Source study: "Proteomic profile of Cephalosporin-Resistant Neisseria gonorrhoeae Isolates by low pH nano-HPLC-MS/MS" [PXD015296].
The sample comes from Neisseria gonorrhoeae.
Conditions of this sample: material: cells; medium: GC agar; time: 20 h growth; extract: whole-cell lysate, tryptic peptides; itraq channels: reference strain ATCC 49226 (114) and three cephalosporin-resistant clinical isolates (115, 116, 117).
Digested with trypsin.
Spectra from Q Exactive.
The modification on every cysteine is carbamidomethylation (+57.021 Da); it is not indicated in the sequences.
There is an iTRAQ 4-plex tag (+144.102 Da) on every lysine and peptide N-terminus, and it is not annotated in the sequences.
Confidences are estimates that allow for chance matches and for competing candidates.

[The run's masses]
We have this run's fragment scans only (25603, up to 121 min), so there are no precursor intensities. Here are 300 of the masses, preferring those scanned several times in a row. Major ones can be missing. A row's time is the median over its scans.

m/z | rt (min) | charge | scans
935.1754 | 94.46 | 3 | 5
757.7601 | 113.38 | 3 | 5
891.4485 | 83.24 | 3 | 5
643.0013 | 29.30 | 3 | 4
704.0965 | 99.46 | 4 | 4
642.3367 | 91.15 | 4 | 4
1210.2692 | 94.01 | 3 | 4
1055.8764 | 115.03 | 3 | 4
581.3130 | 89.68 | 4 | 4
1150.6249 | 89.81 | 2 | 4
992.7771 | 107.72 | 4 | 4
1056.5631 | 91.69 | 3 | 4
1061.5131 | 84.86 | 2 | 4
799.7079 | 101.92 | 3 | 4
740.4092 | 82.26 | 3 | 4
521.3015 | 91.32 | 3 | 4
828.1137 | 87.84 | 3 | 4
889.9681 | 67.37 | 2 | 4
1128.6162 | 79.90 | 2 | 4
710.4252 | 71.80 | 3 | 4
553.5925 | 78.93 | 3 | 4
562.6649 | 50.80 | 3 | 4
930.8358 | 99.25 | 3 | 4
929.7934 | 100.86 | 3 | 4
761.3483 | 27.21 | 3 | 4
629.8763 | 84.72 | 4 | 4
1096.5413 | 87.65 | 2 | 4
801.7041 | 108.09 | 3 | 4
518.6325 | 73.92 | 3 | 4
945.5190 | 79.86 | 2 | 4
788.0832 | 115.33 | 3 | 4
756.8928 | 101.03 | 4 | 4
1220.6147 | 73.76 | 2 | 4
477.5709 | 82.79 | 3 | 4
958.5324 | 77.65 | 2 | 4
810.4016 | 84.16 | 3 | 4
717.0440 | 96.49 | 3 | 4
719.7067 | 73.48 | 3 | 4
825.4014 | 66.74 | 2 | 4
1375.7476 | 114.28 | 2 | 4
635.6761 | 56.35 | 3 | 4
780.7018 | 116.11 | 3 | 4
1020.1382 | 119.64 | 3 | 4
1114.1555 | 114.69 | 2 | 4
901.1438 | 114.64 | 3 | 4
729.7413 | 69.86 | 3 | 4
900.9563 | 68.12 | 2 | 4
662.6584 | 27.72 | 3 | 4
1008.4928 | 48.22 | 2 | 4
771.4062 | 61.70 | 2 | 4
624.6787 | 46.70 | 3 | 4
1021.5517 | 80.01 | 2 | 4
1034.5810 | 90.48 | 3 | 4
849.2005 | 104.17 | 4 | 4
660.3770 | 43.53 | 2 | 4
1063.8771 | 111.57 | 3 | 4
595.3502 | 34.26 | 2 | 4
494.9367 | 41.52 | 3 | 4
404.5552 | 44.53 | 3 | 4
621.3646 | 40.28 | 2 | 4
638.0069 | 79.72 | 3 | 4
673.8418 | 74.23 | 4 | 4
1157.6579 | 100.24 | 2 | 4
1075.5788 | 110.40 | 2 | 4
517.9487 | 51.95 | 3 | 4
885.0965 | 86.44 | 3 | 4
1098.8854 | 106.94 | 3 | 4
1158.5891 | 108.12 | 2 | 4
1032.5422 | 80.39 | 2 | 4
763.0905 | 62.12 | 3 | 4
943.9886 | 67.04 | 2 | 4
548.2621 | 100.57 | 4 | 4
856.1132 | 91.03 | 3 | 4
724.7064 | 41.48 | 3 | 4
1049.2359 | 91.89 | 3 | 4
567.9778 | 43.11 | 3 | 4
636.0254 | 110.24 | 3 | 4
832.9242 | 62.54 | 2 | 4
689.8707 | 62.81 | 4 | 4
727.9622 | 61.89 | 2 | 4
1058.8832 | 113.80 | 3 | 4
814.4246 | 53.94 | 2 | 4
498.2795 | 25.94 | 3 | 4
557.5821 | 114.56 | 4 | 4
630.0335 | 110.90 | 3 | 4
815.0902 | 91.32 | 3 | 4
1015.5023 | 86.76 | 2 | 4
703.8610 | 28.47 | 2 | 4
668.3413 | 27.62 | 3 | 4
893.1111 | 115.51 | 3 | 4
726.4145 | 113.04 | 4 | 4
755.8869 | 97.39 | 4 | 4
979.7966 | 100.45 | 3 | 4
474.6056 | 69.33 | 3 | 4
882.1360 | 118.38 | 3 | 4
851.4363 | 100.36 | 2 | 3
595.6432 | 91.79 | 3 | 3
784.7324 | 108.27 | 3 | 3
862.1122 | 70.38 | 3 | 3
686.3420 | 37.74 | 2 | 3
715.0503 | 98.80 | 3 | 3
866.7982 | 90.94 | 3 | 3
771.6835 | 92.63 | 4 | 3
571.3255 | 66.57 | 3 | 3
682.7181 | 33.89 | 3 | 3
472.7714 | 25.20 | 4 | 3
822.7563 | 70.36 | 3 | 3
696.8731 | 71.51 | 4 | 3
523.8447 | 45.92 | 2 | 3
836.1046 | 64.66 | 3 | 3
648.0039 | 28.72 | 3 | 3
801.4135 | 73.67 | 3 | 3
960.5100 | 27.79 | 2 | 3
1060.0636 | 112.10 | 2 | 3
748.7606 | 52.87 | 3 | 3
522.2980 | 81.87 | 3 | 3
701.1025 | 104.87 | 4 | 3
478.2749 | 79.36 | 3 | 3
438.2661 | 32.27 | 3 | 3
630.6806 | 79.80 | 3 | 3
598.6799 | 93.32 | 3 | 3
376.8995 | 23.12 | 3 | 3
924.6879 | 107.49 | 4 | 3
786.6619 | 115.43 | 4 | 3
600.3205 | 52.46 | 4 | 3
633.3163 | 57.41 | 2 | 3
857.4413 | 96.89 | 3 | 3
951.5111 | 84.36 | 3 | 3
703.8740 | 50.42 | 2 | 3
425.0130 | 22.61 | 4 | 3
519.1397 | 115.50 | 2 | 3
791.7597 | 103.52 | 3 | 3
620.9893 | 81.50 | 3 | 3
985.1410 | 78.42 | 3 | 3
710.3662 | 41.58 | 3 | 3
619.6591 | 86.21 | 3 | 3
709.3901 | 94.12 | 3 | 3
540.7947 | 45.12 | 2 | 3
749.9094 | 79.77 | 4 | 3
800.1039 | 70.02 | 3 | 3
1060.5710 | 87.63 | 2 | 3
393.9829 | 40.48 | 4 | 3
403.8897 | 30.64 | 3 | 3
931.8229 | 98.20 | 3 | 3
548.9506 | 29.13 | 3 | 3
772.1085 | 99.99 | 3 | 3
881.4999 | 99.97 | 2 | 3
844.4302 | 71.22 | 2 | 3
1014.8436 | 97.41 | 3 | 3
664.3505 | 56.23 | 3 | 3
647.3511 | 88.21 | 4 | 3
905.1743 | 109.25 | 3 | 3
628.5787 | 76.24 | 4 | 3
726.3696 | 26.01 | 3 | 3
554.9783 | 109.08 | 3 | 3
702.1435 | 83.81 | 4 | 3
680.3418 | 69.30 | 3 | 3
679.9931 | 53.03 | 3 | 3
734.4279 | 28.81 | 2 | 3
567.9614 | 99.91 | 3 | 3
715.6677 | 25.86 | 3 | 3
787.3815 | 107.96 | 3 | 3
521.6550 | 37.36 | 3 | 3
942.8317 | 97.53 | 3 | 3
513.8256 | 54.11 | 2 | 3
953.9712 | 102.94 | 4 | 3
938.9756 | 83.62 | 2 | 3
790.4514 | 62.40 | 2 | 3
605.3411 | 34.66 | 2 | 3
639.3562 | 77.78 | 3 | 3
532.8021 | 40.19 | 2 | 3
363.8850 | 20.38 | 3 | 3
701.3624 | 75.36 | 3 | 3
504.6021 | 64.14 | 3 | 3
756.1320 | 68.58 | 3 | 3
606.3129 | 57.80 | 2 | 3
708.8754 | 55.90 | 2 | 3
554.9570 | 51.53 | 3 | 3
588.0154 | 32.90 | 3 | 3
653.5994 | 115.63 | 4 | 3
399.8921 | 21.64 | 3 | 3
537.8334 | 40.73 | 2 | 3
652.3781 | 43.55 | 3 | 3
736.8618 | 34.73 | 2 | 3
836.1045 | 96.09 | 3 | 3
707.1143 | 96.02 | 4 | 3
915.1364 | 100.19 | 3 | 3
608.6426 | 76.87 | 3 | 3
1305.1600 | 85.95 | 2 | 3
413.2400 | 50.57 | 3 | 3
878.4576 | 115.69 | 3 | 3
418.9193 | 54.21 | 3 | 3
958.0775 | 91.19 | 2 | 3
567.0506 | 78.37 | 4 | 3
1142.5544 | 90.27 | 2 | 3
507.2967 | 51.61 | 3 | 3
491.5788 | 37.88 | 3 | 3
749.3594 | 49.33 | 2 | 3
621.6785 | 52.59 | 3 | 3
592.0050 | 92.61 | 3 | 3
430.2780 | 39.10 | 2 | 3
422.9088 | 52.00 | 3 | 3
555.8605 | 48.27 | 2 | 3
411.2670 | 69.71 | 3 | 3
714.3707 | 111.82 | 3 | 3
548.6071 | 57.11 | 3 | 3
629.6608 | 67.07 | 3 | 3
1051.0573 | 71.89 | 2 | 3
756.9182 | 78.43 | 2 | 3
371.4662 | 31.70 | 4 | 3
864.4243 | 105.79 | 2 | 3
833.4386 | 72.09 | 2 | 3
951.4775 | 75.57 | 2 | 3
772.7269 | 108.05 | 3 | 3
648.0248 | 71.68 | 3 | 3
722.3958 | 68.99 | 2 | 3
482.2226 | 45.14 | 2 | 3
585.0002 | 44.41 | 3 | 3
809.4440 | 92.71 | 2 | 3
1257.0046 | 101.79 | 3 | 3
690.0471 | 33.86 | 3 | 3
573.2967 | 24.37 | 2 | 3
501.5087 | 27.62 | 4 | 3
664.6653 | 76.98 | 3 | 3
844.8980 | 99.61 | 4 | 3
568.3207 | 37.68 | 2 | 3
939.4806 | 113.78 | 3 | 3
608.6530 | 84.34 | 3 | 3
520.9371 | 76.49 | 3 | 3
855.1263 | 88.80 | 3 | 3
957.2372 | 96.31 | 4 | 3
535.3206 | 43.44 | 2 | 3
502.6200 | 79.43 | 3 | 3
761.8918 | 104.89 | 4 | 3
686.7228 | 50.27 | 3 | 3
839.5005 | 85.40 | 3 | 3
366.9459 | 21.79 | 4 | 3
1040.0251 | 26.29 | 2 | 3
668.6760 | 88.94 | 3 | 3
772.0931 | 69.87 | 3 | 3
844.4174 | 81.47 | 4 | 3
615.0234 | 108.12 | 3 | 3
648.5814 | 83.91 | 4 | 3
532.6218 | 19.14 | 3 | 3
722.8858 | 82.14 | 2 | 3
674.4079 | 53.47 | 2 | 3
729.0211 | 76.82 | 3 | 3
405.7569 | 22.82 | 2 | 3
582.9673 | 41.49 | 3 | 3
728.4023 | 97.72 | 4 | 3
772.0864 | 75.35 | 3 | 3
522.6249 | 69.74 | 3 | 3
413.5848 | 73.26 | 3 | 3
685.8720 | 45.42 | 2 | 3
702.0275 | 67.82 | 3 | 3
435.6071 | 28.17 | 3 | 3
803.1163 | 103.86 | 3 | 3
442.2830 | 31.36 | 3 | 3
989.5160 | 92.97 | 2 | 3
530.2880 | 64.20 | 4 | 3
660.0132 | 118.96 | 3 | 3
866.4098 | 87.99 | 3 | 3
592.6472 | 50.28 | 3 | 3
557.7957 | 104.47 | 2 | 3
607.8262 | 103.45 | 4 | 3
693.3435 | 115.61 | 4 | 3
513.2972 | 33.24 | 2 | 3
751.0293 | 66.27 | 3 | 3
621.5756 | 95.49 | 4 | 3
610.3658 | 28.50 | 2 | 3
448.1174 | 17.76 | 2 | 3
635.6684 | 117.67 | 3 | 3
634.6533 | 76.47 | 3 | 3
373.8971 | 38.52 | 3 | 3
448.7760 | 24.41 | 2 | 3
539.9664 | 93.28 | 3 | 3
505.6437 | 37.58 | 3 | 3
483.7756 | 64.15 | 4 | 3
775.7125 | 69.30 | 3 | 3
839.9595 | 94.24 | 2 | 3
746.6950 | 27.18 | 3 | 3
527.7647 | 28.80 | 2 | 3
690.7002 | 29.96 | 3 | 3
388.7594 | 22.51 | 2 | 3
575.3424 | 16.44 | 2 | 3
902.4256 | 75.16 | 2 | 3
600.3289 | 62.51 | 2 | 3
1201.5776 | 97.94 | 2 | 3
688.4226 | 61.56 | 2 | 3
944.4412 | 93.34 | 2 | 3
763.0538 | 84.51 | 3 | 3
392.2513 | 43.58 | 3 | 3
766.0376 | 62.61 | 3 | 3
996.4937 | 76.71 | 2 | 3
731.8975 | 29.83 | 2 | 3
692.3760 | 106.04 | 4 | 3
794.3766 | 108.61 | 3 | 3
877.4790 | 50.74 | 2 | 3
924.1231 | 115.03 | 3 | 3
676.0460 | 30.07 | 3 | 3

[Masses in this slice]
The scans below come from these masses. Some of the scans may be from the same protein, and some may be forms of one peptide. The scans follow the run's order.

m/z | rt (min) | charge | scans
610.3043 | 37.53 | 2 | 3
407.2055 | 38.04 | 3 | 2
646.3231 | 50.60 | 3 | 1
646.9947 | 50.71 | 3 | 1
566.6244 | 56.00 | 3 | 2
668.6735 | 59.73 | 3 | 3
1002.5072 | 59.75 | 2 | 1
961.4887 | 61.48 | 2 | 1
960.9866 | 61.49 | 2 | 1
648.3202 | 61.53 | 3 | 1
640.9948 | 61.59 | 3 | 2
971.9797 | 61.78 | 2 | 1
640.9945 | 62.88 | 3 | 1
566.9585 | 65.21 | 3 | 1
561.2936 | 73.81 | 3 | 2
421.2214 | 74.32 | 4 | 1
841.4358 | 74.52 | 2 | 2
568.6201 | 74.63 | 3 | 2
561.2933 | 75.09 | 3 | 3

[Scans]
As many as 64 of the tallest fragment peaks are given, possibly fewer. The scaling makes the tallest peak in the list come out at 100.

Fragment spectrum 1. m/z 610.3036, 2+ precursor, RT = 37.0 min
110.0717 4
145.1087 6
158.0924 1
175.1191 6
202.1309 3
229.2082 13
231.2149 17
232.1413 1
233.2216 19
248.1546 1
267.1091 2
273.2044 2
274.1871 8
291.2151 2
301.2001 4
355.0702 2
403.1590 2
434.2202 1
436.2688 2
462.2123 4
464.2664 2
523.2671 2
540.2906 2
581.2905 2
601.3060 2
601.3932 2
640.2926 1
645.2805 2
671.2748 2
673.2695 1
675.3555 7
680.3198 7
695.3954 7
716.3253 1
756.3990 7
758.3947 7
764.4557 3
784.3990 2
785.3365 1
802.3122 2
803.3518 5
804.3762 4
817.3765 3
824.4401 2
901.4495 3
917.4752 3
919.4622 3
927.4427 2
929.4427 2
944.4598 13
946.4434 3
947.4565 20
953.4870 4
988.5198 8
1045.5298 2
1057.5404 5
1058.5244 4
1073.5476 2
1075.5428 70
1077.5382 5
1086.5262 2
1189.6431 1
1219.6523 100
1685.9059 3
Ion assignments: [(944.4598, "y8"), (274.1871, "y2"), (680.3198, "b5"), (758.3947, "y6"), (145.1087, "cleaved tag"), (175.1191, "y1"), (110.0717, "immonium H"), (462.2123, "b3"), (817.3765, "b6"), (540.2906, "y4"), (523.2671, "y4-NH3"), (434.2202, "a3"), (158.0924, "y1-NH3"), (248.1546, "a1")]
Candidates:
1. MGEFAHEVR 90%
Likely co-fragmented peptide: GVYPQGEIGR, charge 2, m/z 610.33; its peaks: y2 232.1413, b2 301.2001, b3 464.2664, y7 756.3990, y8 919.4622, b8 988.5198

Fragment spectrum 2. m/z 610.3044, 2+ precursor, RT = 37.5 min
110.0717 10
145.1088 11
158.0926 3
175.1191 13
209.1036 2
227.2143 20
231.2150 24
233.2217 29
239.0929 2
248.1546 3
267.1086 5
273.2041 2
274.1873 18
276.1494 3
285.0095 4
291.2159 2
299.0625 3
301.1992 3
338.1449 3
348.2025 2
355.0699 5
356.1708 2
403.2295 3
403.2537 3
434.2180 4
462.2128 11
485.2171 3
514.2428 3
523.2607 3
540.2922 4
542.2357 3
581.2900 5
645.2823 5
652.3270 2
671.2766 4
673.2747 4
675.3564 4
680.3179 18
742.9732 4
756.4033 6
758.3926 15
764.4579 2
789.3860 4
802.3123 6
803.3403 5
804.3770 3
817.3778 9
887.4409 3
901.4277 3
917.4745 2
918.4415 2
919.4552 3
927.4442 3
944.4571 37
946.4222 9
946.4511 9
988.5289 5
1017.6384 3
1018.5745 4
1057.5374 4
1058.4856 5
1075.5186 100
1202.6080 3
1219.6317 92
The same precursor as scan 1. Recurring here: scan 1's b3, b5, b6, y1, y2, y4, y6 and y8.
Ion assignments: [(944.4571, "y8"), (680.3179, "b5"), (274.1873, "y2"), (758.3926, "y6"), (175.1191, "y1"), (145.1088, "cleaved tag"), (462.2128, "b3"), (110.0717, "immonium H"), (817.3778, "b6"), (946.4222, "b7"), (789.3860, "a6"), (540.2922, "y4"), (434.2180, "a3"), (523.2607, "y4-NH3"), (276.1494, "b1"), (248.1546, "a1"), (338.1449, "AHE internal"), (514.2428, "b8-H2O²⁺"), (158.0926, "y1-NH3"), (403.2295, "y3"), (887.4409, "y7"), (485.2171, "EFAH internal"), (356.1708, "FAH internal"), (652.3270, "a5")]
Candidates:
1. MGEFAHEVR 99%

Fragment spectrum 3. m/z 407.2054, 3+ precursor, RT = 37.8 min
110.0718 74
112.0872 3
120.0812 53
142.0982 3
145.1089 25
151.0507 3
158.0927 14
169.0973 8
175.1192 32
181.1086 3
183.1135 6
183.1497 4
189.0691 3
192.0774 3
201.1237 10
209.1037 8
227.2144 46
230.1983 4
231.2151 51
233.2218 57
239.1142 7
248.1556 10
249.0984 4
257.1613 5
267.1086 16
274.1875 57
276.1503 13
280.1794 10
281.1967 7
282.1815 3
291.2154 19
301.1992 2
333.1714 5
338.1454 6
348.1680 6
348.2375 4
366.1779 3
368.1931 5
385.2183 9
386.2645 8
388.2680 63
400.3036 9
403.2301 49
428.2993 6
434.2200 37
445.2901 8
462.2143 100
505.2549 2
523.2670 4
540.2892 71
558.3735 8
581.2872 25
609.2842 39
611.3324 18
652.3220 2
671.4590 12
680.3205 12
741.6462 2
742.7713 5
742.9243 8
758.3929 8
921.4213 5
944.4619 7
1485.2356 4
The same neutral mass as scan 2, in a different charge state and at about the same time. Recurring here: scan 2's b3, b5, y1, y2, y3, y4, y6 and y8.
Ion assignments: [(462.2143, "b3"), (110.0718, "immonium H"), (540.2892, "y4"), (274.1875, "y2"), (120.0812, "immonium F"), (403.2301, "y3"), (609.2842, "b4"), (434.2200, "a3"), (175.1192, "y1"), (145.1089, "cleaved tag"), (581.2872, "a4"), (611.3324, "y5"), (267.1086, "HE internal"), (158.0927, "y1-NH3"), (276.1503, "b1"), (680.3205, "b5"), (248.1556, "a1"), (385.2183, "y3-H2O"), (209.1037, "AH internal"), (758.3929, "y6"), (944.4619, "y8"), (239.1142, "HE-CO internal"), (348.1680, "HEV-H2O internal"), (338.1454, "AHE internal"), (257.1613, "y2-NH3"), (333.1714, "b2"), (523.2670, "y4-NH3"), (249.0984, "HE-H2O internal"), (366.1779, "HEV internal"), (112.0872, "immonium R-NH3"), (181.1086, "AH-CO internal"), (652.3220, "a5")]
Candidates:
1. MGEFAHEVR 99%

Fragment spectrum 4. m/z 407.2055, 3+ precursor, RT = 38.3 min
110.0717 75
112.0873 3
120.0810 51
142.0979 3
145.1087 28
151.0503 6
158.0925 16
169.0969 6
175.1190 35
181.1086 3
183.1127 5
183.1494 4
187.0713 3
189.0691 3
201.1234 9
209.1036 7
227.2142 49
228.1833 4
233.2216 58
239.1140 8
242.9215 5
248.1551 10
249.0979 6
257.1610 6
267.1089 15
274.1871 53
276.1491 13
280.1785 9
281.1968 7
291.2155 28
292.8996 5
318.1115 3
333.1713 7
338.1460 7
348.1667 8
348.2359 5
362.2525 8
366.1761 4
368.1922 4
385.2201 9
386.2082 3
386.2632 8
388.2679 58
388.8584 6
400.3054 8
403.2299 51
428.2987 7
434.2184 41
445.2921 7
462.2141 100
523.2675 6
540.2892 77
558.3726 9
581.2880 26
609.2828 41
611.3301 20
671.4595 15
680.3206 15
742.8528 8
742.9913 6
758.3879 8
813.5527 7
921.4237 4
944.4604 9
The same precursor as scan 3. Recurring here: that scan's b5, y1, y2, y3, y4, y5, y6 and y8.
Ion assignments: [(462.2141, "b3"), (540.2892, "y4"), (110.0717, "immonium H"), (274.1871, "y2"), (403.2299, "y3"), (120.0810, "immonium F"), (609.2828, "b4"), (434.2184, "a3"), (175.1190, "y1"), (145.1087, "cleaved tag"), (581.2880, "a4"), (611.3301, "y5"), (158.0925, "y1-NH3"), (267.1089, "HE internal"), (680.3206, "b5"), (276.1491, "b1"), (248.1551, "a1"), (385.2201, "y3-H2O"), (944.4604, "y8"), (758.3879, "y6"), (239.1140, "HE-CO internal"), (348.1667, "HEV-H2O internal"), (338.1460, "AHE internal"), (209.1036, "AH internal"), (333.1713, "b2"), (249.0979, "HE-H2O internal"), (523.2675, "y4-NH3"), (257.1610, "y2-NH3"), (366.1761, "HEV internal"), (181.1086, "AH-CO internal"), (112.0873, "immonium R-NH3"), (187.0713, "GE internal")]
Candidates:
1. MGEFAHEVR 99%

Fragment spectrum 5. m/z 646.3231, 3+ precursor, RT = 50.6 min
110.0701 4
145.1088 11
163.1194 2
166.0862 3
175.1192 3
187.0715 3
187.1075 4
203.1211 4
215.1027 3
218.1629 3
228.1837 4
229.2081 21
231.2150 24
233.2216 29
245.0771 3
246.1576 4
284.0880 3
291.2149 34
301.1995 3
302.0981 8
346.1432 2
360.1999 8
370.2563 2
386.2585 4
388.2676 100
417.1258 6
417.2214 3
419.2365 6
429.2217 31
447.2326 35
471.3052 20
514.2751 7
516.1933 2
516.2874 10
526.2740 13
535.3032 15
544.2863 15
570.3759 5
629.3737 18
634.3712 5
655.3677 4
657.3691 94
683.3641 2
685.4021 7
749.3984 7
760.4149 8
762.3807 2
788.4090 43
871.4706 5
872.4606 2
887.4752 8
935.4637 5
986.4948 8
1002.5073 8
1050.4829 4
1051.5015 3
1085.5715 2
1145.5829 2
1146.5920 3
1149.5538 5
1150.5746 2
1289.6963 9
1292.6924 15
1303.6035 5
Ion assignments: [(388.2676, "y2"), (657.3691, "b5"), (788.4090, "b6"), (447.2326, "b3"), (291.2149, "y1"), (429.2217, "b3-H2O"), (471.3052, "y3-CH4SO"), (629.3737, "a5"), (535.3032, "y3"), (544.2863, "b4"), (526.2740, "b4-H2O"), (145.1088, "cleaved tag"), (516.2874, "a4"), (887.4752, "b7"), (302.0981, "DGE internal"), (986.4948, "y8-CH4SO"), (760.4149, "a6"), (360.1999, "b2"), (1002.5073, "b8"), (685.4021, "y5-CH4SO"), (749.3984, "y5"), (417.1258, "DGED internal"), (419.2365, "a3"), (935.4637, "y7"), (570.3759, "y4-CH4SO"), (634.3712, "y4"), (1303.6035, "b11"), (1149.5538, "y9"), (1050.4829, "y8"), (246.1576, "b1"), (187.1075, "VD-CO internal"), (187.0715, "GE internal"), (215.1027, "VD internal"), (218.1629, "a1"), (284.0880, "DGE-H2O internal"), (245.0771, "ED internal"), (346.1432, "MVD internal"), (370.2563, "y2-H2O")]
Candidates:
1. TNSPIMVDGEDVM(+15.99)PK 99%

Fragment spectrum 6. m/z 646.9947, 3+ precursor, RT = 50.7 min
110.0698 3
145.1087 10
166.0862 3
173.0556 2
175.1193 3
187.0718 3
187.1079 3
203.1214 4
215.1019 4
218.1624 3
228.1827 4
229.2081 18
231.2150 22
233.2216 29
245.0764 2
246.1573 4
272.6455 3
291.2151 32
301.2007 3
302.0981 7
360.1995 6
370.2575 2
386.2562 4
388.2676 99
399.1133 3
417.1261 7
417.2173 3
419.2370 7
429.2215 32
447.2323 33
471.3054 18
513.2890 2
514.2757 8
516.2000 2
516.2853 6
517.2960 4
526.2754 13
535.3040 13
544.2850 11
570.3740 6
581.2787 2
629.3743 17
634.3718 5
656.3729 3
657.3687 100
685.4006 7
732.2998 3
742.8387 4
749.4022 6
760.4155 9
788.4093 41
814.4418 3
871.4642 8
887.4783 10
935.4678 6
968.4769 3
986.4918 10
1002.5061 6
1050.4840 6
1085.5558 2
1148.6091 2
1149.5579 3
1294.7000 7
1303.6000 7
Ion assignments: [(657.3687, "b5"), (388.2676, "y2"), (788.4093, "b6"), (447.2323, "b3"), (291.2151, "y1"), (429.2215, "b3-H2O"), (471.3054, "y3-CH4SO"), (629.3743, "a5"), (526.2754, "b4-H2O"), (535.3040, "y3"), (544.2850, "b4"), (986.4918, "y8-CH4SO"), (145.1087, "cleaved tag"), (887.4783, "b7"), (760.4155, "a6"), (871.4642, "y7-CH4SO"), (685.4006, "y5-CH4SO"), (417.1261, "DGED internal"), (302.0981, "DGE internal"), (1303.6000, "b11"), (419.2370, "a3"), (1050.4840, "y8"), (360.1995, "b2"), (1002.5061, "b8"), (749.4022, "y5"), (570.3740, "y4-CH4SO"), (935.4678, "y7"), (634.3718, "y4"), (246.1573, "b1"), (215.1019, "VD internal"), (517.2960, "y3-H2O"), (187.1079, "VD-CO internal"), (218.1624, "a1"), (187.0718, "GE internal"), (1149.5579, "y9"), (814.4418, "y6-CH4SO"), (173.0556, "DG internal"), (245.0764, "ED internal"), (1085.5558, "y9-CH4SO"), (370.2575, "y2-H2O")]
Candidates:
1. TNSPIMVDGEDVM(+15.99)PK via the M+2 peak 99%

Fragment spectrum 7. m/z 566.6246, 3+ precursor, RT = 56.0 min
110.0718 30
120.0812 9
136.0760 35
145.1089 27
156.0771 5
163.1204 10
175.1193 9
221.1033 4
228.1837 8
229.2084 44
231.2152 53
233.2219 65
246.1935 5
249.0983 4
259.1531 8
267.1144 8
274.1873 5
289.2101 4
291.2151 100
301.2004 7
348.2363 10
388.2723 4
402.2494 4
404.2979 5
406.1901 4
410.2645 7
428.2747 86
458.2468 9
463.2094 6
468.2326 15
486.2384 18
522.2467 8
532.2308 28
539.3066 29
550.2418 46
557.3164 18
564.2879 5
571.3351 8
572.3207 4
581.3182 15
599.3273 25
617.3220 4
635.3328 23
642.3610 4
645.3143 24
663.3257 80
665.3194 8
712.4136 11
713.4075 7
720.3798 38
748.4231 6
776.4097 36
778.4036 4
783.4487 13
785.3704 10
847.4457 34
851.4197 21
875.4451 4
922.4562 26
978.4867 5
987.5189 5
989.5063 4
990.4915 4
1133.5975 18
Ion assignments: [(291.2151, "y1"), (428.2747, "y2"), (663.3257, "b5"), (550.2418, "b4"), (720.3798, "y4"), (776.4097, "b6"), (136.0760, "immonium Y"), (847.4457, "b7"), (110.0718, "immonium H"), (539.3066, "y3-H2O"), (532.2308, "b4-H2O"), (145.1089, "cleaved tag"), (922.4562, "y6"), (599.3273, "b5-CH4SO"), (645.3143, "b5-H2O"), (635.3328, "a5"), (851.4197, "y5"), (557.3164, "y3"), (783.4487, "b7-CH4SO"), (712.4136, "b6-CH4SO"), (522.2467, "a4"), (259.1531, "b1"), (410.2645, "y2-H2O"), (463.2094, "b3"), (978.4867, "b8"), (274.1873, "y1-NH3"), (406.1901, "b2")]
Candidates:
1. NM(+15.99)GSLIAMYEHK 99%

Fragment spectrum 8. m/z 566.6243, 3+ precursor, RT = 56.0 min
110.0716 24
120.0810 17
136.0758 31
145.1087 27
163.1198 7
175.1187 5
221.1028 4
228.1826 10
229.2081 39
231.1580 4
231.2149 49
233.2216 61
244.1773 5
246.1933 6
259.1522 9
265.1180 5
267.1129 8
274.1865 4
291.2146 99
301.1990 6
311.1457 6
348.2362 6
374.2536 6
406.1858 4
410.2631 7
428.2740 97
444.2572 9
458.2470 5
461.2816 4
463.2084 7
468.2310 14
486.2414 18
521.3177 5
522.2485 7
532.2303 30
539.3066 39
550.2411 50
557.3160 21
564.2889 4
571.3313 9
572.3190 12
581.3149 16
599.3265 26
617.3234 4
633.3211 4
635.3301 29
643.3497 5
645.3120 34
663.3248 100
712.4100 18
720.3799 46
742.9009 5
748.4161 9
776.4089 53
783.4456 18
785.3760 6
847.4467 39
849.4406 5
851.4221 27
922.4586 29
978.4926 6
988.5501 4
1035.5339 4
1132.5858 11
Same precursor as scan 7 and at about the same time. Recurring here: scan 7's b7, b8, y1, y2, y3, y4, y5 and y6.
Ion assignments: [(663.3248, "b5"), (291.2146, "y1"), (428.2740, "y2"), (776.4089, "b6"), (550.2411, "b4"), (720.3799, "y4"), (539.3066, "y3-H2O"), (847.4467, "b7"), (645.3120, "b5-H2O"), (136.0758, "immonium Y"), (532.2303, "b4-H2O"), (922.4586, "y6"), (635.3301, "a5"), (145.1087, "cleaved tag"), (851.4221, "y5"), (599.3265, "b5-CH4SO"), (110.0716, "immonium H"), (557.3160, "y3"), (712.4100, "b6-CH4SO"), (783.4456, "b7-CH4SO"), (486.2414, "b4-CH4SO"), (259.1522, "b1"), (748.4161, "a6"), (463.2084, "b3"), (522.2485, "a4"), (410.2631, "y2-H2O"), (978.4926, "b8"), (406.1858, "b2"), (1035.5339, "y7"), (231.1580, "a1"), (274.1865, "y1-NH3")]
Candidates:
1. NM(+15.99)GSLIAMYEHK 99%

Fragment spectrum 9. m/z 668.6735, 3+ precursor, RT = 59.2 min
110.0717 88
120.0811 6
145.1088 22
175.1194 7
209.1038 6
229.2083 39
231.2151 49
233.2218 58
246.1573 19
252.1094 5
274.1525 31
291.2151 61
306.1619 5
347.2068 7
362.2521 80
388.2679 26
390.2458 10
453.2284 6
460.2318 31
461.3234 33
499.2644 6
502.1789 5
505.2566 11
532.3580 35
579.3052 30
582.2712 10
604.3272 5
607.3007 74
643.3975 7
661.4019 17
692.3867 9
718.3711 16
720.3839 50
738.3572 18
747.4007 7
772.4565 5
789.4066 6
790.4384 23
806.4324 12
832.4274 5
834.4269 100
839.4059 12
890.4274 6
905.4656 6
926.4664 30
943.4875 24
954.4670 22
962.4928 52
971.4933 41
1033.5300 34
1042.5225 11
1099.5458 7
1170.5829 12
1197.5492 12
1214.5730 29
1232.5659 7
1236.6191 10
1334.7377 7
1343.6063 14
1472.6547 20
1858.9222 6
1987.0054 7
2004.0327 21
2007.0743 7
Ion assignments: [(834.4269, "b5"), (110.0717, "immonium H"), (362.2521, "y2"), (607.3007, "b3"), (291.2151, "y1"), (962.4928, "y8"), (720.3839, "b4"), (971.4933, "b6"), (532.3580, "y4"), (1033.5300, "y9"), (461.3234, "y3"), (460.2318, "b2"), (274.1525, "b1"), (579.3052, "a3"), (1214.5730, "b9"), (943.4875, "a6"), (790.4384, "y6"), (145.1088, "cleaved tag"), (954.4670, "b6-NH3"), (1472.6547, "b11"), (246.1573, "a1"), (661.4019, "y5"), (1343.6063, "b10"), (1197.5492, "b9-NH3"), (806.4324, "a5"), (1170.5829, "y10"), (1042.5225, "b7"), (692.3867, "a4"), (1099.5458, "b8"), (209.1038, "HA internal"), (905.4656, "y7"), (120.0811, "immonium F"), (252.1094, "NH internal")]
Candidates:
1. EWFLNHAGDEEAVAK 99%

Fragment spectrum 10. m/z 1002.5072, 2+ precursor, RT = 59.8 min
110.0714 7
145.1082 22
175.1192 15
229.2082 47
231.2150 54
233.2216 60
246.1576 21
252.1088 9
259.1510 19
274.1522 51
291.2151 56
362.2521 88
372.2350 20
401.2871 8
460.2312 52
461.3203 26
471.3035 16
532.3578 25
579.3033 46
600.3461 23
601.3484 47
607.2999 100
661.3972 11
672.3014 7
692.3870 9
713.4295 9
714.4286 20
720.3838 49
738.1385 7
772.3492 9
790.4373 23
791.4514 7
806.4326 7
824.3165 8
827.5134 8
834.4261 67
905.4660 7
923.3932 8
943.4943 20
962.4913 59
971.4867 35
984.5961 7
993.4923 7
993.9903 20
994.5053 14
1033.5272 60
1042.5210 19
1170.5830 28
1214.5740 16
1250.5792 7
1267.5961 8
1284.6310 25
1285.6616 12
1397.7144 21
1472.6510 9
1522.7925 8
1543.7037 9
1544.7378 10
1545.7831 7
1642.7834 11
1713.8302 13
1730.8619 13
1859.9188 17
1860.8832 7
The same neutral mass as scan 9, at another charge. The peaks in common include that scan's y3, y4, y5, y6, y7, y8, y9 and y10.
Ion assignments: [(607.2999, "b3"), (362.2521, "y2"), (834.4261, "b5"), (1033.5272, "y9"), (962.4913, "y8"), (291.2151, "y1"), (460.2312, "b2"), (274.1522, "b1"), (720.3838, "b4"), (579.3033, "a3"), (971.4867, "b6"), (1170.5830, "y10"), (461.3203, "y3"), (1284.6310, "y11"), (532.3578, "y4"), (790.4373, "y6"), (145.1082, "cleaved tag"), (246.1576, "a1"), (1397.7144, "y12"), (993.9903, "prec-NH3²⁺"), (943.4943, "a6"), (1042.5210, "b7"), (1214.5740, "b9"), (1730.8619, "y14"), (661.3972, "y5"), (692.3870, "a4"), (1543.7037, "b12"), (772.3492, "b12²⁺"), (1472.6510, "b11"), (252.1088, "NH internal"), (1267.5961, "y11-NH3"), (993.4923, "prec-H2O²⁺"), (806.4326, "a5"), (905.4660, "y7"), (110.0714, "immonium H")]
Candidates:
1. EWFLNHAGDEEAVAK 99%

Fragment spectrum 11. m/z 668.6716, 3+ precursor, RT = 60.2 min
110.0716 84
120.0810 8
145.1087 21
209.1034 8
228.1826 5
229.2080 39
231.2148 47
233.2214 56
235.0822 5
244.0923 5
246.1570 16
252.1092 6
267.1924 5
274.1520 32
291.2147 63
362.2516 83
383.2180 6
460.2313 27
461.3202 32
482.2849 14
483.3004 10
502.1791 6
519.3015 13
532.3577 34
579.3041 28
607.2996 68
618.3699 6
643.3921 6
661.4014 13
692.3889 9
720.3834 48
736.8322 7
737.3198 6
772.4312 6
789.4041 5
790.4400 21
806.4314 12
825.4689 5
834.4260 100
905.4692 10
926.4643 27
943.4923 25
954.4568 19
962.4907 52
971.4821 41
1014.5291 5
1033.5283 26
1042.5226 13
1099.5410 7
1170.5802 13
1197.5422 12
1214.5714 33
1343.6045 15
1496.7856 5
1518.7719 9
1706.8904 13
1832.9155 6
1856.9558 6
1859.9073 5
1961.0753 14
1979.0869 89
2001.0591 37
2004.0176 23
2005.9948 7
The same precursor as scan 9. The peaks in common include scan 9's y3, y4, y5, y6, y7, y8, y9 and y10.
Ion assignments: [(834.4260, "b5"), (110.0716, "immonium H"), (362.2516, "y2"), (607.2996, "b3"), (291.2147, "y1"), (962.4907, "y8"), (720.3834, "b4"), (971.4821, "b6"), (532.3577, "y4"), (1214.5714, "b9"), (461.3202, "y3"), (274.1520, "b1"), (579.3041, "a3"), (460.2313, "b2"), (1033.5283, "y9"), (943.4923, "a6"), (2004.0176, "prec"), (145.1087, "cleaved tag"), (790.4400, "y6"), (954.4568, "b6-NH3"), (246.1570, "a1"), (1343.6045, "b10"), (661.4014, "y5"), (1170.5802, "y10"), (1042.5226, "b7"), (806.4314, "a5"), (1197.5422, "b9-NH3"), (905.4692, "y7"), (692.3889, "a4"), (120.0810, "immonium F"), (209.1034, "HA internal"), (1099.5410, "b8"), (736.8322, "b11²⁺"), (643.3921, "y5-H2O"), (252.1092, "NH internal"), (772.4312, "y6-H2O"), (244.0923, "AGD internal"), (1014.5291, "a7")]
Candidates:
1. EWFLNHAGDEEAVAK 99%

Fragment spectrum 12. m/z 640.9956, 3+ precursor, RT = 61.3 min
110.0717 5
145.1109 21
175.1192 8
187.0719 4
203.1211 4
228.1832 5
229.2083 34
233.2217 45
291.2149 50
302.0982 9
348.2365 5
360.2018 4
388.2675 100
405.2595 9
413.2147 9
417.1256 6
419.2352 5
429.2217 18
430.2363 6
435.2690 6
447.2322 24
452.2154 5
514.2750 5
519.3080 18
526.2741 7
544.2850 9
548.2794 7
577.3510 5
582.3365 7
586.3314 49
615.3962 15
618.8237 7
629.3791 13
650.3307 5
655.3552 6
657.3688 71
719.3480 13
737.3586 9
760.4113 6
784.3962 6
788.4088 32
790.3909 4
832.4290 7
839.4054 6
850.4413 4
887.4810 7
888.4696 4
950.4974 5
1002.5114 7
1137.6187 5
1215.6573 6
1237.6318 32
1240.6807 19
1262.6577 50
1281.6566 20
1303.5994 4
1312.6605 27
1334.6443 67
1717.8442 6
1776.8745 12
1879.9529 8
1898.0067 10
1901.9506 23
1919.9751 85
Compared with scan 5, the neutral mass is about 15.98 Da lighter. Recurring here: scan 5's b4, b5, b6, b7, b8, b11, y1 and y2. Moved by the same mass: that scan's y3 to 519.3080.
Ion assignments: [(388.2675, "y2"), (657.3688, "b5"), (291.2149, "y1"), (788.4088, "b6"), (447.2322, "b3"), (145.1109, "cleaved tag"), (519.3080, "y3"), (429.2217, "b3-H2O"), (544.2850, "b4"), (302.0982, "DGE internal"), (1002.5114, "b8"), (526.2741, "b4-H2O"), (887.4810, "b7"), (417.1256, "DGED internal"), (760.4113, "a6"), (419.2352, "a3"), (360.2018, "b2"), (1303.5994, "b11")]
Candidates:
1. TNSPIMVDGEDVMPK 99%

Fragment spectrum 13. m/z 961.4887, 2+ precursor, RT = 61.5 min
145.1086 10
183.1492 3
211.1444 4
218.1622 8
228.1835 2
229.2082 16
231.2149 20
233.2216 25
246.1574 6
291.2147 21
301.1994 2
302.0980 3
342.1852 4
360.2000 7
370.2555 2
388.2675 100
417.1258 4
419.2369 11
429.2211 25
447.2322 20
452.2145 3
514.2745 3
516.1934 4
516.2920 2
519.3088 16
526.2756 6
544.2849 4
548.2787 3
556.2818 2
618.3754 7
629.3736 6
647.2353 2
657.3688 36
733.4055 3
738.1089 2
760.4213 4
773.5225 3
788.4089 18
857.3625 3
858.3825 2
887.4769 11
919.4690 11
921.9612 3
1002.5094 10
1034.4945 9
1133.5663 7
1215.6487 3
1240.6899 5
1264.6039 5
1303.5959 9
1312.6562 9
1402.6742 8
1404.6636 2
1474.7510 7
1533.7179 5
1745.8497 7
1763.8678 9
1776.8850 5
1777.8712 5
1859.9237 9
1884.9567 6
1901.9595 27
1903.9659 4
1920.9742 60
Ion assignments: [(388.2675, "y2"), (1920.9742, "prec"), (657.3688, "b5"), (429.2211, "b3-H2O"), (291.2147, "y1"), (447.2322, "b3"), (788.4089, "b6"), (519.3088, "y3"), (919.4690, "y7"), (887.4769, "b7"), (419.2369, "a3"), (1002.5094, "b8"), (145.1086, "cleaved tag"), (1303.5959, "b11"), (1034.4945, "y8"), (218.1622, "a1"), (1402.6742, "b12"), (360.2000, "b2"), (618.3754, "y4"), (1474.7510, "y12"), (1133.5663, "y9"), (629.3736, "a5"), (246.1574, "b1"), (526.2756, "b4-H2O"), (1533.7179, "b13"), (1264.6039, "y10"), (342.1852, "PIM internal"), (544.2849, "b4"), (417.1258, "DGED internal"), (211.1444, "PI internal"), (733.4055, "y5"), (302.0980, "DGE internal"), (183.1492, "PI-CO internal"), (370.2555, "y2-H2O"), (556.2818, "PIMVD internal"), (516.2920, "a4")]
Candidates:
1. TNSPIMVDGEDVMPK via the M+1 peak 99%

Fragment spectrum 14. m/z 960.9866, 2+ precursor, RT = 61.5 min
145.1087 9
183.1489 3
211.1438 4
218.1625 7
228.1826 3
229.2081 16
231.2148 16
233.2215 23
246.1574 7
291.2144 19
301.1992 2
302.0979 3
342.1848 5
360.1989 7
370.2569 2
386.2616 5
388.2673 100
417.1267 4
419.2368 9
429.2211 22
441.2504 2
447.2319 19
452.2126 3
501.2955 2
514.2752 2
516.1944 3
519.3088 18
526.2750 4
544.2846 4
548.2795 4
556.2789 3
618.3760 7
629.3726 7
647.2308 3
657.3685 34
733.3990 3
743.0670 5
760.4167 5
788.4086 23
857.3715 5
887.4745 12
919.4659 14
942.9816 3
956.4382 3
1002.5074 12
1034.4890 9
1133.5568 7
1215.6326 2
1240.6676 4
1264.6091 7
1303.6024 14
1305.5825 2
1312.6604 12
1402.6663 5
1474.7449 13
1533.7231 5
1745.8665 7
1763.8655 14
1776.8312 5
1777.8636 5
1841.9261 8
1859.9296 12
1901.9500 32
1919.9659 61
The same neutral mass as scan 12, in a different charge state and at about the same time. Recurring here: that scan's b5, b6, b7, b8, b11, y1, y2 and y3.
Ion assignments: [(388.2673, "y2"), (657.3685, "b5"), (788.4086, "b6"), (429.2211, "b3-H2O"), (291.2144, "y1"), (447.2319, "b3"), (519.3088, "y3"), (919.4659, "y7"), (1303.6024, "b11"), (1474.7449, "y12"), (1002.5074, "b8"), (887.4745, "b7"), (1034.4890, "y8"), (145.1087, "cleaved tag"), (419.2368, "a3"), (360.1989, "b2"), (629.3726, "a5"), (218.1625, "a1"), (618.3760, "y4"), (1133.5568, "y9"), (1264.6091, "y10"), (246.1574, "b1"), (1402.6663, "b12"), (342.1848, "b2-H2O"), (760.4167, "a6"), (1533.7231, "b13"), (544.2846, "b4"), (417.1267, "DGED internal"), (526.2750, "b4-H2O"), (211.1438, "PI internal"), (733.3990, "y5"), (183.1489, "PI-CO internal"), (556.2789, "PIMVD internal"), (302.0979, "DGE internal"), (501.2955, "y3-H2O"), (370.2569, "y2-H2O"), (441.2504, "PIMV internal")]
Candidates:
1. TNSPIMVDGEDVMPK 99%

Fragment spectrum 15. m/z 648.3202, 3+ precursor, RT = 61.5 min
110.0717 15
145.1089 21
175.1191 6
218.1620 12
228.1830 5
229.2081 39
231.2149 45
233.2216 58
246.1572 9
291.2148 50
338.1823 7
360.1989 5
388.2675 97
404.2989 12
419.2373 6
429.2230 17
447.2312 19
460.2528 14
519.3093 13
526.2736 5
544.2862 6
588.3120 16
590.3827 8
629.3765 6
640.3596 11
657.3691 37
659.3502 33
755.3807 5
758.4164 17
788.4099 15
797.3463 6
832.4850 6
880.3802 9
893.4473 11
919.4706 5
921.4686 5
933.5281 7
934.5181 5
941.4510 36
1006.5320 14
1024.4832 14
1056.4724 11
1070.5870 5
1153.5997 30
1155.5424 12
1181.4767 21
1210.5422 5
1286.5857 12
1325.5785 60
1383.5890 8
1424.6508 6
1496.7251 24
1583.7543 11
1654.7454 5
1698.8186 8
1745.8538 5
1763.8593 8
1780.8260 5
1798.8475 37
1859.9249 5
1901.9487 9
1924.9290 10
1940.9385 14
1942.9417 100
Compared with scan 12, this peptide measures about 21.97 Da heavier. Recurring here: scan 12's b2, b3, b4, b5, b6, y1, y2 and y3. Shifted by that mass: that scan's b11 to 1325.5785.
Ion assignments: [(1942.9417, "prec"), (388.2675, "y2"), (1325.5785, "b11"), (291.2148, "y1"), (657.3691, "b5"), (941.4510, "y7"), (1496.7251, "y12"), (145.1089, "cleaved tag"), (447.2312, "b3"), (429.2230, "b3-H2O"), (788.4099, "b6"), (519.3093, "y3"), (1286.5857, "y10"), (218.1620, "a1"), (1155.5424, "y9"), (1056.4724, "y8"), (1583.7543, "y13"), (246.1572, "b1"), (629.3765, "a5"), (419.2373, "a3"), (1424.6508, "b12"), (544.2862, "b4"), (360.1989, "b2"), (526.2736, "b4-H2O"), (1210.5422, "b10")]
Candidates:
1. TNSPIMVDGEDVMPK, carrying a sodium ion in place of a proton (+21.982 Da) at an undetermined site 90%

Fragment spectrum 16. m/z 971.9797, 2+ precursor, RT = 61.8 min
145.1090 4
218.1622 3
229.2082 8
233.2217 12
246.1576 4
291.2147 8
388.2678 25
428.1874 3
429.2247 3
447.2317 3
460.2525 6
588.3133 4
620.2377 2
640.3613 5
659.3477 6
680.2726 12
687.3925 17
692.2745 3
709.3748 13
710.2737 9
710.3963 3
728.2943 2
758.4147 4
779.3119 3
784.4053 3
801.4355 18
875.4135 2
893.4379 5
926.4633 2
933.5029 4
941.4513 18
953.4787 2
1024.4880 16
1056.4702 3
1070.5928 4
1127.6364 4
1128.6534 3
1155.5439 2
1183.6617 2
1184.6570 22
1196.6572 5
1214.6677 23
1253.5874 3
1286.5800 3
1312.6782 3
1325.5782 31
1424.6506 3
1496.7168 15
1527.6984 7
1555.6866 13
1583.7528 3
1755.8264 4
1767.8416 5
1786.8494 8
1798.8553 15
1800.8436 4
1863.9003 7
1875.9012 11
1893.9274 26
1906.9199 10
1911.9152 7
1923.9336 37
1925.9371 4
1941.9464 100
The same neutral mass as scan 15, at another charge and at about the same time. A modification may sit on another residue here, which would move the fragments between the two sites. The peaks in common include scan 15's y1, y2, y7, y8, y9, y10, y12 and y13.
Ion assignments: [(1325.5782, "b11"), (388.2678, "y2"), (941.4513, "y7"), (1496.7168, "y12"), (1555.6866, "b13"), (291.2147, "y1"), (1527.6984, "a13"), (145.1090, "cleaved tag"), (246.1576, "b1"), (218.1622, "a1"), (1583.7528, "y13"), (1286.5800, "y10"), (447.2317, "b3"), (1424.6506, "b12"), (429.2247, "b3-H2O"), (1056.4702, "y8"), (1155.5439, "y9")]
Candidates:
1. TNSPIMVDGEDVMPK + a sodium ion in place of a proton (+21.982 Da) (site open) 90%

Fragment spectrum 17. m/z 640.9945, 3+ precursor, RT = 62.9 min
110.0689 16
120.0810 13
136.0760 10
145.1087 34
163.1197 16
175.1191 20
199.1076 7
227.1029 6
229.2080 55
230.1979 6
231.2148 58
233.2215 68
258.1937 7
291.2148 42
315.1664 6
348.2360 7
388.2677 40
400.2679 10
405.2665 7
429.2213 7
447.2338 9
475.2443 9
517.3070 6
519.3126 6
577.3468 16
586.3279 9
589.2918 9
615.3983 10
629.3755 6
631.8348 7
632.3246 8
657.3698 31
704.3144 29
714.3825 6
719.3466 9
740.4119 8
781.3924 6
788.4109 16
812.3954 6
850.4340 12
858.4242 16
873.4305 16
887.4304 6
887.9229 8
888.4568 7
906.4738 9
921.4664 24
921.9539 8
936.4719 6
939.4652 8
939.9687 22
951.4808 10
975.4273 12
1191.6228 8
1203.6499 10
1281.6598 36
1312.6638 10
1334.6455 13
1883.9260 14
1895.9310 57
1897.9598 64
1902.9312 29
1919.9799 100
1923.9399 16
Same neutral mass as scan 14, in a different charge state. The peaks in common include scan 14's b3, b5, b6, y1, y2 and y3.
Ion assignments: [(291.2148, "y1"), (388.2677, "y2"), (145.1087, "cleaved tag"), (657.3698, "b5"), (788.4109, "b6"), (447.2338, "b3"), (429.2213, "b3-H2O"), (519.3126, "y3"), (781.3924, "y13²⁺"), (629.3755, "a5")]
Candidates:
1. TNSPIMVDGEDVMPK 90%

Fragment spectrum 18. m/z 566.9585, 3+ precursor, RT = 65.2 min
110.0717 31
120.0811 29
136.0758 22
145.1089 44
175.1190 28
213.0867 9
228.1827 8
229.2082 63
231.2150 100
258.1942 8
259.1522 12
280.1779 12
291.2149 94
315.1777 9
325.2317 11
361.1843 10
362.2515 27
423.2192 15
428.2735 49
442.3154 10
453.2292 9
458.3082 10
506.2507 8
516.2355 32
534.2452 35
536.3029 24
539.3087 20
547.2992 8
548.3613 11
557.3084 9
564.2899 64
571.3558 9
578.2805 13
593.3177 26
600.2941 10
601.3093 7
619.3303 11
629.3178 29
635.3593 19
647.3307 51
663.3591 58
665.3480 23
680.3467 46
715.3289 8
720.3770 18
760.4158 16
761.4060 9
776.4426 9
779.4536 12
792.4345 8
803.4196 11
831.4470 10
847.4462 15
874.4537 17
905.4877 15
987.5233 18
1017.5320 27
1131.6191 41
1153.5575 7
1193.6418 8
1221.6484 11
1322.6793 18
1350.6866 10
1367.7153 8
Ion assignments: [(291.2149, "y1"), (647.3307, "b5"), (428.2735, "y2"), (145.1089, "cleaved tag"), (534.2452, "b4"), (516.2355, "b4-H2O"), (110.0717, "immonium H"), (629.3178, "b5-H2O"), (136.0758, "immonium Y"), (539.3087, "y3-H2O"), (720.3770, "y4"), (874.4537, "y6-CH4SO"), (760.4158, "b6"), (259.1522, "b1"), (803.4196, "y5-CH4SO"), (831.4470, "b7"), (506.2507, "a4")]
Candidates:
1. NMGSLIAM(+15.99)YEHK via the M+1 peak 99%

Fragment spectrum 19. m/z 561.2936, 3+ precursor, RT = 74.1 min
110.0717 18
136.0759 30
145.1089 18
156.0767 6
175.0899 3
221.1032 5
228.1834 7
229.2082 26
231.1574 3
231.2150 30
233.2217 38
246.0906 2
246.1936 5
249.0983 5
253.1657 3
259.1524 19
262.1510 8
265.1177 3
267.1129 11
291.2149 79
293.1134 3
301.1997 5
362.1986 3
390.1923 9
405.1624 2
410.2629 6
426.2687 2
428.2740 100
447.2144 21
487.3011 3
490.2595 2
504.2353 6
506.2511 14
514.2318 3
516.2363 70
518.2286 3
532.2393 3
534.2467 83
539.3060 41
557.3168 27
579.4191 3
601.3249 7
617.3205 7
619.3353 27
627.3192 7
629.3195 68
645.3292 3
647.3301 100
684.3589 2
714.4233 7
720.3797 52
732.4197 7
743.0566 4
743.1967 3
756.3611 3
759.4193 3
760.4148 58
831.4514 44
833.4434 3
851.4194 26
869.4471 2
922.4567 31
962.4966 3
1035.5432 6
Relative to scan 8, this peptide measures about 15.99 Da lighter. The peaks in common include that scan's b1, y1, y2, y3, y4, y5, y6 and y7. Moved by the same mass: scan 8's b2 to 390.1923, b3 to 447.2144, b4 to 534.2467, b5 to 647.3301, b6 to 760.4148.
Ion assignments: [(428.2740, "y2"), (647.3301, "b5"), (534.2467, "b4"), (291.2149, "y1"), (516.2363, "b4-H2O"), (629.3195, "b5-H2O"), (760.4148, "b6"), (720.3797, "y4"), (831.4514, "b7"), (539.3060, "y3-H2O"), (922.4567, "y6"), (136.0759, "immonium Y"), (619.3353, "a5"), (557.3168, "y3"), (851.4194, "y5"), (447.2144, "b3"), (259.1524, "b1"), (110.0717, "immonium H"), (145.1089, "cleaved tag"), (506.2511, "a4"), (390.1923, "b2"), (732.4197, "a6"), (1035.5432, "y7"), (410.2629, "y2-H2O"), (265.1177, "YE-CO internal"), (293.1134, "YE internal"), (231.1574, "a1"), (962.4966, "b8"), (362.1986, "a2")]
Candidates:
1. NMGSLIAMYEHK 99%

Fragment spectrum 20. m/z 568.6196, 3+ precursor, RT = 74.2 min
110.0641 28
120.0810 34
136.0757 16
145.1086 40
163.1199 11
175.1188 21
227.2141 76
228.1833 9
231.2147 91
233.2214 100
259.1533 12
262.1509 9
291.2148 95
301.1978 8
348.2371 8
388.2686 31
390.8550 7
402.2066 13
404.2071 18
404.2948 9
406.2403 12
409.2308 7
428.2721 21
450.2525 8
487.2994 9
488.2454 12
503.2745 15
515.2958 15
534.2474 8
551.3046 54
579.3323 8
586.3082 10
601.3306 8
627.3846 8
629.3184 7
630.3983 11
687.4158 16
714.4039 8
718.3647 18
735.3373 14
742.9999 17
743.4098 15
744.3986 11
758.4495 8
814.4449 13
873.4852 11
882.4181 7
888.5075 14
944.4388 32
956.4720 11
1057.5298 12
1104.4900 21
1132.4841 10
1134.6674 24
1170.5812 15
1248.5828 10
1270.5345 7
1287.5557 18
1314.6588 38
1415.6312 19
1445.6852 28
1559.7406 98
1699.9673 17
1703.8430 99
Against scan 19, the neutral mass is about 21.98 Da heavier. Recurring here: that scan's b1, b4, y1 and y2. Moved by the same mass: scan 19's y6 to 944.4388, y7 to 1057.5298.
Ion assignments: [(1703.8430, "prec"), (291.2148, "y1"), (145.1086, "cleaved tag"), (1314.6588, "y10"), (944.4388, "y6"), (1445.6852, "y11"), (428.2721, "y2"), (136.0757, "immonium Y"), (1057.5298, "y7"), (259.1533, "b1"), (534.2474, "b4"), (629.3184, "y9²⁺")]
Candidates:
1. NMGSLIAMYEHK and a sodium ion in place of a proton (+21.982 Da), position not fixed by the fragments 90%

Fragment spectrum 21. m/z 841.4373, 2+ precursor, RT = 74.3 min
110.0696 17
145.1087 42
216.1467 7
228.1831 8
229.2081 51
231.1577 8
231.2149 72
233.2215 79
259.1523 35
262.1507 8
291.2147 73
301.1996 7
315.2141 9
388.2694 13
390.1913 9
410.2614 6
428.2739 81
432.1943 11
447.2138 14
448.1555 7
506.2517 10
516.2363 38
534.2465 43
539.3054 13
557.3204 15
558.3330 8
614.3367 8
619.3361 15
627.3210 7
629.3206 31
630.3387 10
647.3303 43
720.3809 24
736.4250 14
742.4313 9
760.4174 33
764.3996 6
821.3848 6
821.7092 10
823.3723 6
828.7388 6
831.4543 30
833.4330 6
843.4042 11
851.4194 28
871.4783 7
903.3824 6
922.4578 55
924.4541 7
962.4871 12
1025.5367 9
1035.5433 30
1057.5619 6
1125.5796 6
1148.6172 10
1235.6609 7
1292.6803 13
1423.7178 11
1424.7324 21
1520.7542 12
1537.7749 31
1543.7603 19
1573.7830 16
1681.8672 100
The same neutral mass as scan 19, at another charge and at about the same time. Shared peaks include that scan's b8, y1, y2, y3, y4, y5, y6 and y7.
Ion assignments: [(1681.8672, "prec"), (428.2739, "y2"), (291.2147, "y1"), (922.4578, "y6"), (534.2465, "b4"), (647.3303, "b5"), (145.1087, "cleaved tag"), (516.2363, "b4-H2O"), (259.1523, "b1"), (760.4174, "b6"), (629.3206, "b5-H2O"), (1035.5433, "y7"), (831.4543, "b7"), (851.4194, "y5"), (720.3809, "y4"), (110.0696, "immonium H"), (557.3204, "y3"), (619.3361, "a5"), (447.2138, "b3"), (1292.6803, "y10"), (539.3054, "y3-H2O"), (962.4871, "b8"), (1423.7178, "y11"), (1148.6172, "y8"), (506.2517, "a4"), (390.1913, "b2"), (231.1577, "a1"), (1235.6609, "y9"), (410.2614, "y2-H2O")]
Candidates:
1. NMGSLIAMYEHK 99%

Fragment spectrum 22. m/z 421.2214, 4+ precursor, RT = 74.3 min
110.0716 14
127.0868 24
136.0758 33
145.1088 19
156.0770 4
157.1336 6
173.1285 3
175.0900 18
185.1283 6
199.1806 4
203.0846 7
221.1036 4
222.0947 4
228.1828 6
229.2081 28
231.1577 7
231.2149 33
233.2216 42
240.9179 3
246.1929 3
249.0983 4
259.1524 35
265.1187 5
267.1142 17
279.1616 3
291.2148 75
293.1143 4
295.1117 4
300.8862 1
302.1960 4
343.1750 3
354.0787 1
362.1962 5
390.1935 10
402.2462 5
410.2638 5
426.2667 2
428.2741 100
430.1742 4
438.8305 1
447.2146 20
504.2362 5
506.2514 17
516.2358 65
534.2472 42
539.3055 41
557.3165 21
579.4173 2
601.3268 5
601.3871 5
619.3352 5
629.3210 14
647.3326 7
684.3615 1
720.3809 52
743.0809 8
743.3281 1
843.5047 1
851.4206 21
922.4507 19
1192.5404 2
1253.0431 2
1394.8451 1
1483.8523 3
Same neutral mass as scan 19, at another charge and at about the same time. The peaks in common include that scan's b4, b5, y1, y2, y3, y4, y5 and y6.
Ion assignments: [(428.2741, "y2"), (291.2148, "y1"), (516.2358, "b4-H2O"), (720.3809, "y4"), (534.2472, "b4"), (539.3055, "y3-H2O"), (259.1524, "b1"), (136.0758, "immonium Y"), (851.4206, "y5"), (557.3165, "y3"), (447.2146, "b3"), (922.4507, "y6"), (145.1088, "cleaved tag"), (175.0900, "AM-CO internal"), (267.1142, "MY-CO internal"), (506.2514, "a4"), (110.0716, "immonium H"), (629.3210, "b5-H2O"), (390.1935, "b2"), (647.3326, "b5"), (203.0846, "AM internal"), (231.1577, "a1"), (185.1283, "IA internal"), (157.1336, "IA-CO internal"), (619.3352, "a5"), (362.1962, "a2"), (410.2638, "y2-H2O"), (265.1187, "YE-CO internal"), (293.1143, "YE internal"), (430.1742, "YEH internal"), (295.1117, "MY internal"), (279.1616, "y3²⁺")]
Candidates:
1. NMGSLIAMYEHK 99%

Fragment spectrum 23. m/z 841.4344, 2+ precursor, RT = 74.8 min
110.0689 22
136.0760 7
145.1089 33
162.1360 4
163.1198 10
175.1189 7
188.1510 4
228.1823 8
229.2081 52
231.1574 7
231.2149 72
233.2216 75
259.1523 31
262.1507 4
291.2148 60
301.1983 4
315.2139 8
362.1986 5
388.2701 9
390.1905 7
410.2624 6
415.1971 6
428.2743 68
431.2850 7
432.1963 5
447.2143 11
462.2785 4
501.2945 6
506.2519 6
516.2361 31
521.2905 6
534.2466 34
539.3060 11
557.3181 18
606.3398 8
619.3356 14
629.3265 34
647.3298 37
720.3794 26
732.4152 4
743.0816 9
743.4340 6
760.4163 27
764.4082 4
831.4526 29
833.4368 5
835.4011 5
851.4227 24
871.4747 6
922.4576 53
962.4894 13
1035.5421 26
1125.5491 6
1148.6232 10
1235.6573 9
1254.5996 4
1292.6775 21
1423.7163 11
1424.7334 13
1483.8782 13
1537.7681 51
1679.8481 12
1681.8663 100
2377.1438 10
The same neutral mass as scan 22, in a different charge state and at about the same time. Shared peaks include scan 22's b4, b5, y1, y2, y3, y4, y5 and y6.
Ion assignments: [(1681.8663, "prec"), (428.2743, "y2"), (291.2148, "y1"), (922.4576, "y6"), (647.3298, "b5"), (534.2466, "b4"), (145.1089, "cleaved tag"), (259.1523, "b1"), (516.2361, "b4-H2O"), (831.4526, "b7"), (760.4163, "b6"), (1035.5421, "y7"), (720.3794, "y4"), (851.4227, "y5"), (1292.6775, "y10"), (557.3181, "y3"), (619.3356, "a5"), (962.4894, "b8"), (1423.7163, "y11"), (539.3060, "y3-H2O"), (447.2143, "b3"), (1148.6232, "y8"), (1235.6573, "y9"), (390.1905, "b2"), (136.0760, "immonium Y"), (231.1574, "a1"), (506.2519, "a4"), (1125.5491, "b9"), (410.2624, "y2-H2O"), (362.1986, "a2"), (1254.5996, "b10"), (732.4152, "a6")]
Candidates:
1. NMGSLIAMYEHK 99%

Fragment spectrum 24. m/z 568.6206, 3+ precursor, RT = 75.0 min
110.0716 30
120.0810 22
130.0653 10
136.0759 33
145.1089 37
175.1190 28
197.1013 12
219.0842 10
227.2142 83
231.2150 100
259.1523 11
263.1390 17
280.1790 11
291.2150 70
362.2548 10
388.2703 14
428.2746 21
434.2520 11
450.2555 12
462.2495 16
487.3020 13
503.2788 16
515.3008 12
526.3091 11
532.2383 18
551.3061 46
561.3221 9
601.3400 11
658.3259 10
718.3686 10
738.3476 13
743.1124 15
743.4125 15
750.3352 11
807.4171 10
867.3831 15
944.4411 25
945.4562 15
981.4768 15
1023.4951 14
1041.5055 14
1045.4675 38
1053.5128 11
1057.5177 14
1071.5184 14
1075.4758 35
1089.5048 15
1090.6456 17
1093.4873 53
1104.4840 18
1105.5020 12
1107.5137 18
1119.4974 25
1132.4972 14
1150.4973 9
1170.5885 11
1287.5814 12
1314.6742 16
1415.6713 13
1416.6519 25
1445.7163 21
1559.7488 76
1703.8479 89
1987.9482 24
Same precursor as scan 20. The peaks in common include that scan's b1, y1, y2, y6, y7, y10 and y11.
Ion assignments: [(1703.8479, "prec"), (291.2150, "y1"), (145.1089, "cleaved tag"), (136.0759, "immonium Y"), (110.0716, "immonium H"), (944.4411, "y6"), (428.2746, "y2"), (1445.7163, "y11"), (1314.6742, "y10"), (945.4562, "b8-NH3"), (1057.5177, "y7"), (1170.5885, "y8"), (259.1523, "b1")]
Candidates:
1. NMGSLIAMYEHK with a sodium ion in place of a proton (+21.982 Da); the site is not settled 90%

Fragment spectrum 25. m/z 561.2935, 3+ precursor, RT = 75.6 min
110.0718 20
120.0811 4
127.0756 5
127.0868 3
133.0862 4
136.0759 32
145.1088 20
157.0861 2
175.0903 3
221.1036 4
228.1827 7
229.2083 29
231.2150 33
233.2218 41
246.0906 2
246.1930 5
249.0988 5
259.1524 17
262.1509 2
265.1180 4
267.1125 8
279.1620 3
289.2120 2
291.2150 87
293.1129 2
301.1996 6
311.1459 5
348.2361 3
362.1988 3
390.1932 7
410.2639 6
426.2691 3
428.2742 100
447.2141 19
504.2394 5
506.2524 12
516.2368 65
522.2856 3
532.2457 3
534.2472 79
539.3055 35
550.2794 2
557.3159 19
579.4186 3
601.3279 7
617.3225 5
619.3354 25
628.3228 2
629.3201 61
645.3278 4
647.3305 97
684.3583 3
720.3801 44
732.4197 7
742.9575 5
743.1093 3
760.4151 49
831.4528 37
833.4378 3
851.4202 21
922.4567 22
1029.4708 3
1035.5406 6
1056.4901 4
Same precursor as scan 19, but 2 min later. Recurring here: that scan's b7, y1, y2, y3, y4, y5, y6 and y7.
Ion assignments: [(428.2742, "y2"), (647.3305, "b5"), (291.2150, "y1"), (534.2472, "b4"), (516.2368, "b4-H2O"), (629.3201, "b5-H2O"), (760.4151, "b6"), (720.3801, "y4"), (831.4528, "b7"), (539.3055, "y3-H2O"), (136.0759, "immonium Y"), (619.3354, "a5"), (922.4567, "y6"), (851.4202, "y5"), (145.1088, "cleaved tag"), (110.0718, "immonium H"), (557.3159, "y3"), (447.2141, "b3"), (259.1524, "b1"), (506.2524, "a4"), (732.4197, "a6"), (390.1932, "b2"), (1035.5406, "y7"), (410.2639, "y2-H2O"), (265.1180, "YE-CO internal"), (279.1620, "y3²⁺"), (362.1988, "a2"), (293.1129, "YE internal")]
Candidates:
1. NMGSLIAMYEHK 99%

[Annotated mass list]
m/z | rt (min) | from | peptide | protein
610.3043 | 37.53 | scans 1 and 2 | MGEFAHEVR | pgi1
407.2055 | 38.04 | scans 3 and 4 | MGEFAHEVR | pgi1
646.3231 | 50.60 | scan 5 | TNSPIMVDGEDVM(+15.99)PK | pgi1
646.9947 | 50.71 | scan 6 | TNSPIMVDGEDVM(+15.99)PK via the M+2 peak | pgi1
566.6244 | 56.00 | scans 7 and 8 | NM(+15.99)GSLIAMYEHK | pgi1
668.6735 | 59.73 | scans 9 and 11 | EWFLNHAGDEEAVAK | pgi1
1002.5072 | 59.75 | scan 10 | EWFLNHAGDEEAVAK | pgi1
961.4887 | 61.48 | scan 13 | TNSPIMVDGEDVMPK via the M+1 peak | pgi1
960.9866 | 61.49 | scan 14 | TNSPIMVDGEDVMPK | pgi1
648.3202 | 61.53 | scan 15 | TNSPIMVDGEDVMPK plus a sodium ion in place of a proton (+21.982 Da), site not determined | pgi1
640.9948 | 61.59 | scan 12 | TNSPIMVDGEDVMPK | pgi1
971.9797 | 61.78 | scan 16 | TNSPIMVDGEDVMPK + a sodium ion in place of a proton (+21.982 Da) (site open) | pgi1
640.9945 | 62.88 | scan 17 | TNSPIMVDGEDVMPK | pgi1
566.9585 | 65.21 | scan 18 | NMGSLIAM(+15.99)YEHK via the M+1 peak | pgi1
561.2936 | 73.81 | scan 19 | NMGSLIAMYEHK | pgi1
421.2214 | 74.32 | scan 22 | NMGSLIAMYEHK | pgi1
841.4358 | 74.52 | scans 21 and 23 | NMGSLIAMYEHK | pgi1
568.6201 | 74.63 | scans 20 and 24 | NMGSLIAMYEHK plus a sodium ion in place of a proton (+21.982 Da), site not determined | pgi1
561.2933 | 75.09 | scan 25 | NMGSLIAMYEHK | pgi1

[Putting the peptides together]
- Scans 1, 2, 3, 4, 5, 6, 7, 8, 9, 10, 11, 12, 13, 14, 15, 16, 17, 18, 19, 20, 21, 22, 23, 24 and 25: 4 peptides of Glucose-6-phosphate isomerase 1 (pgi1, Q5F8P8). These scans cover residues 102-116, 124-132, 222-236 and 479-490 of its 548 residues.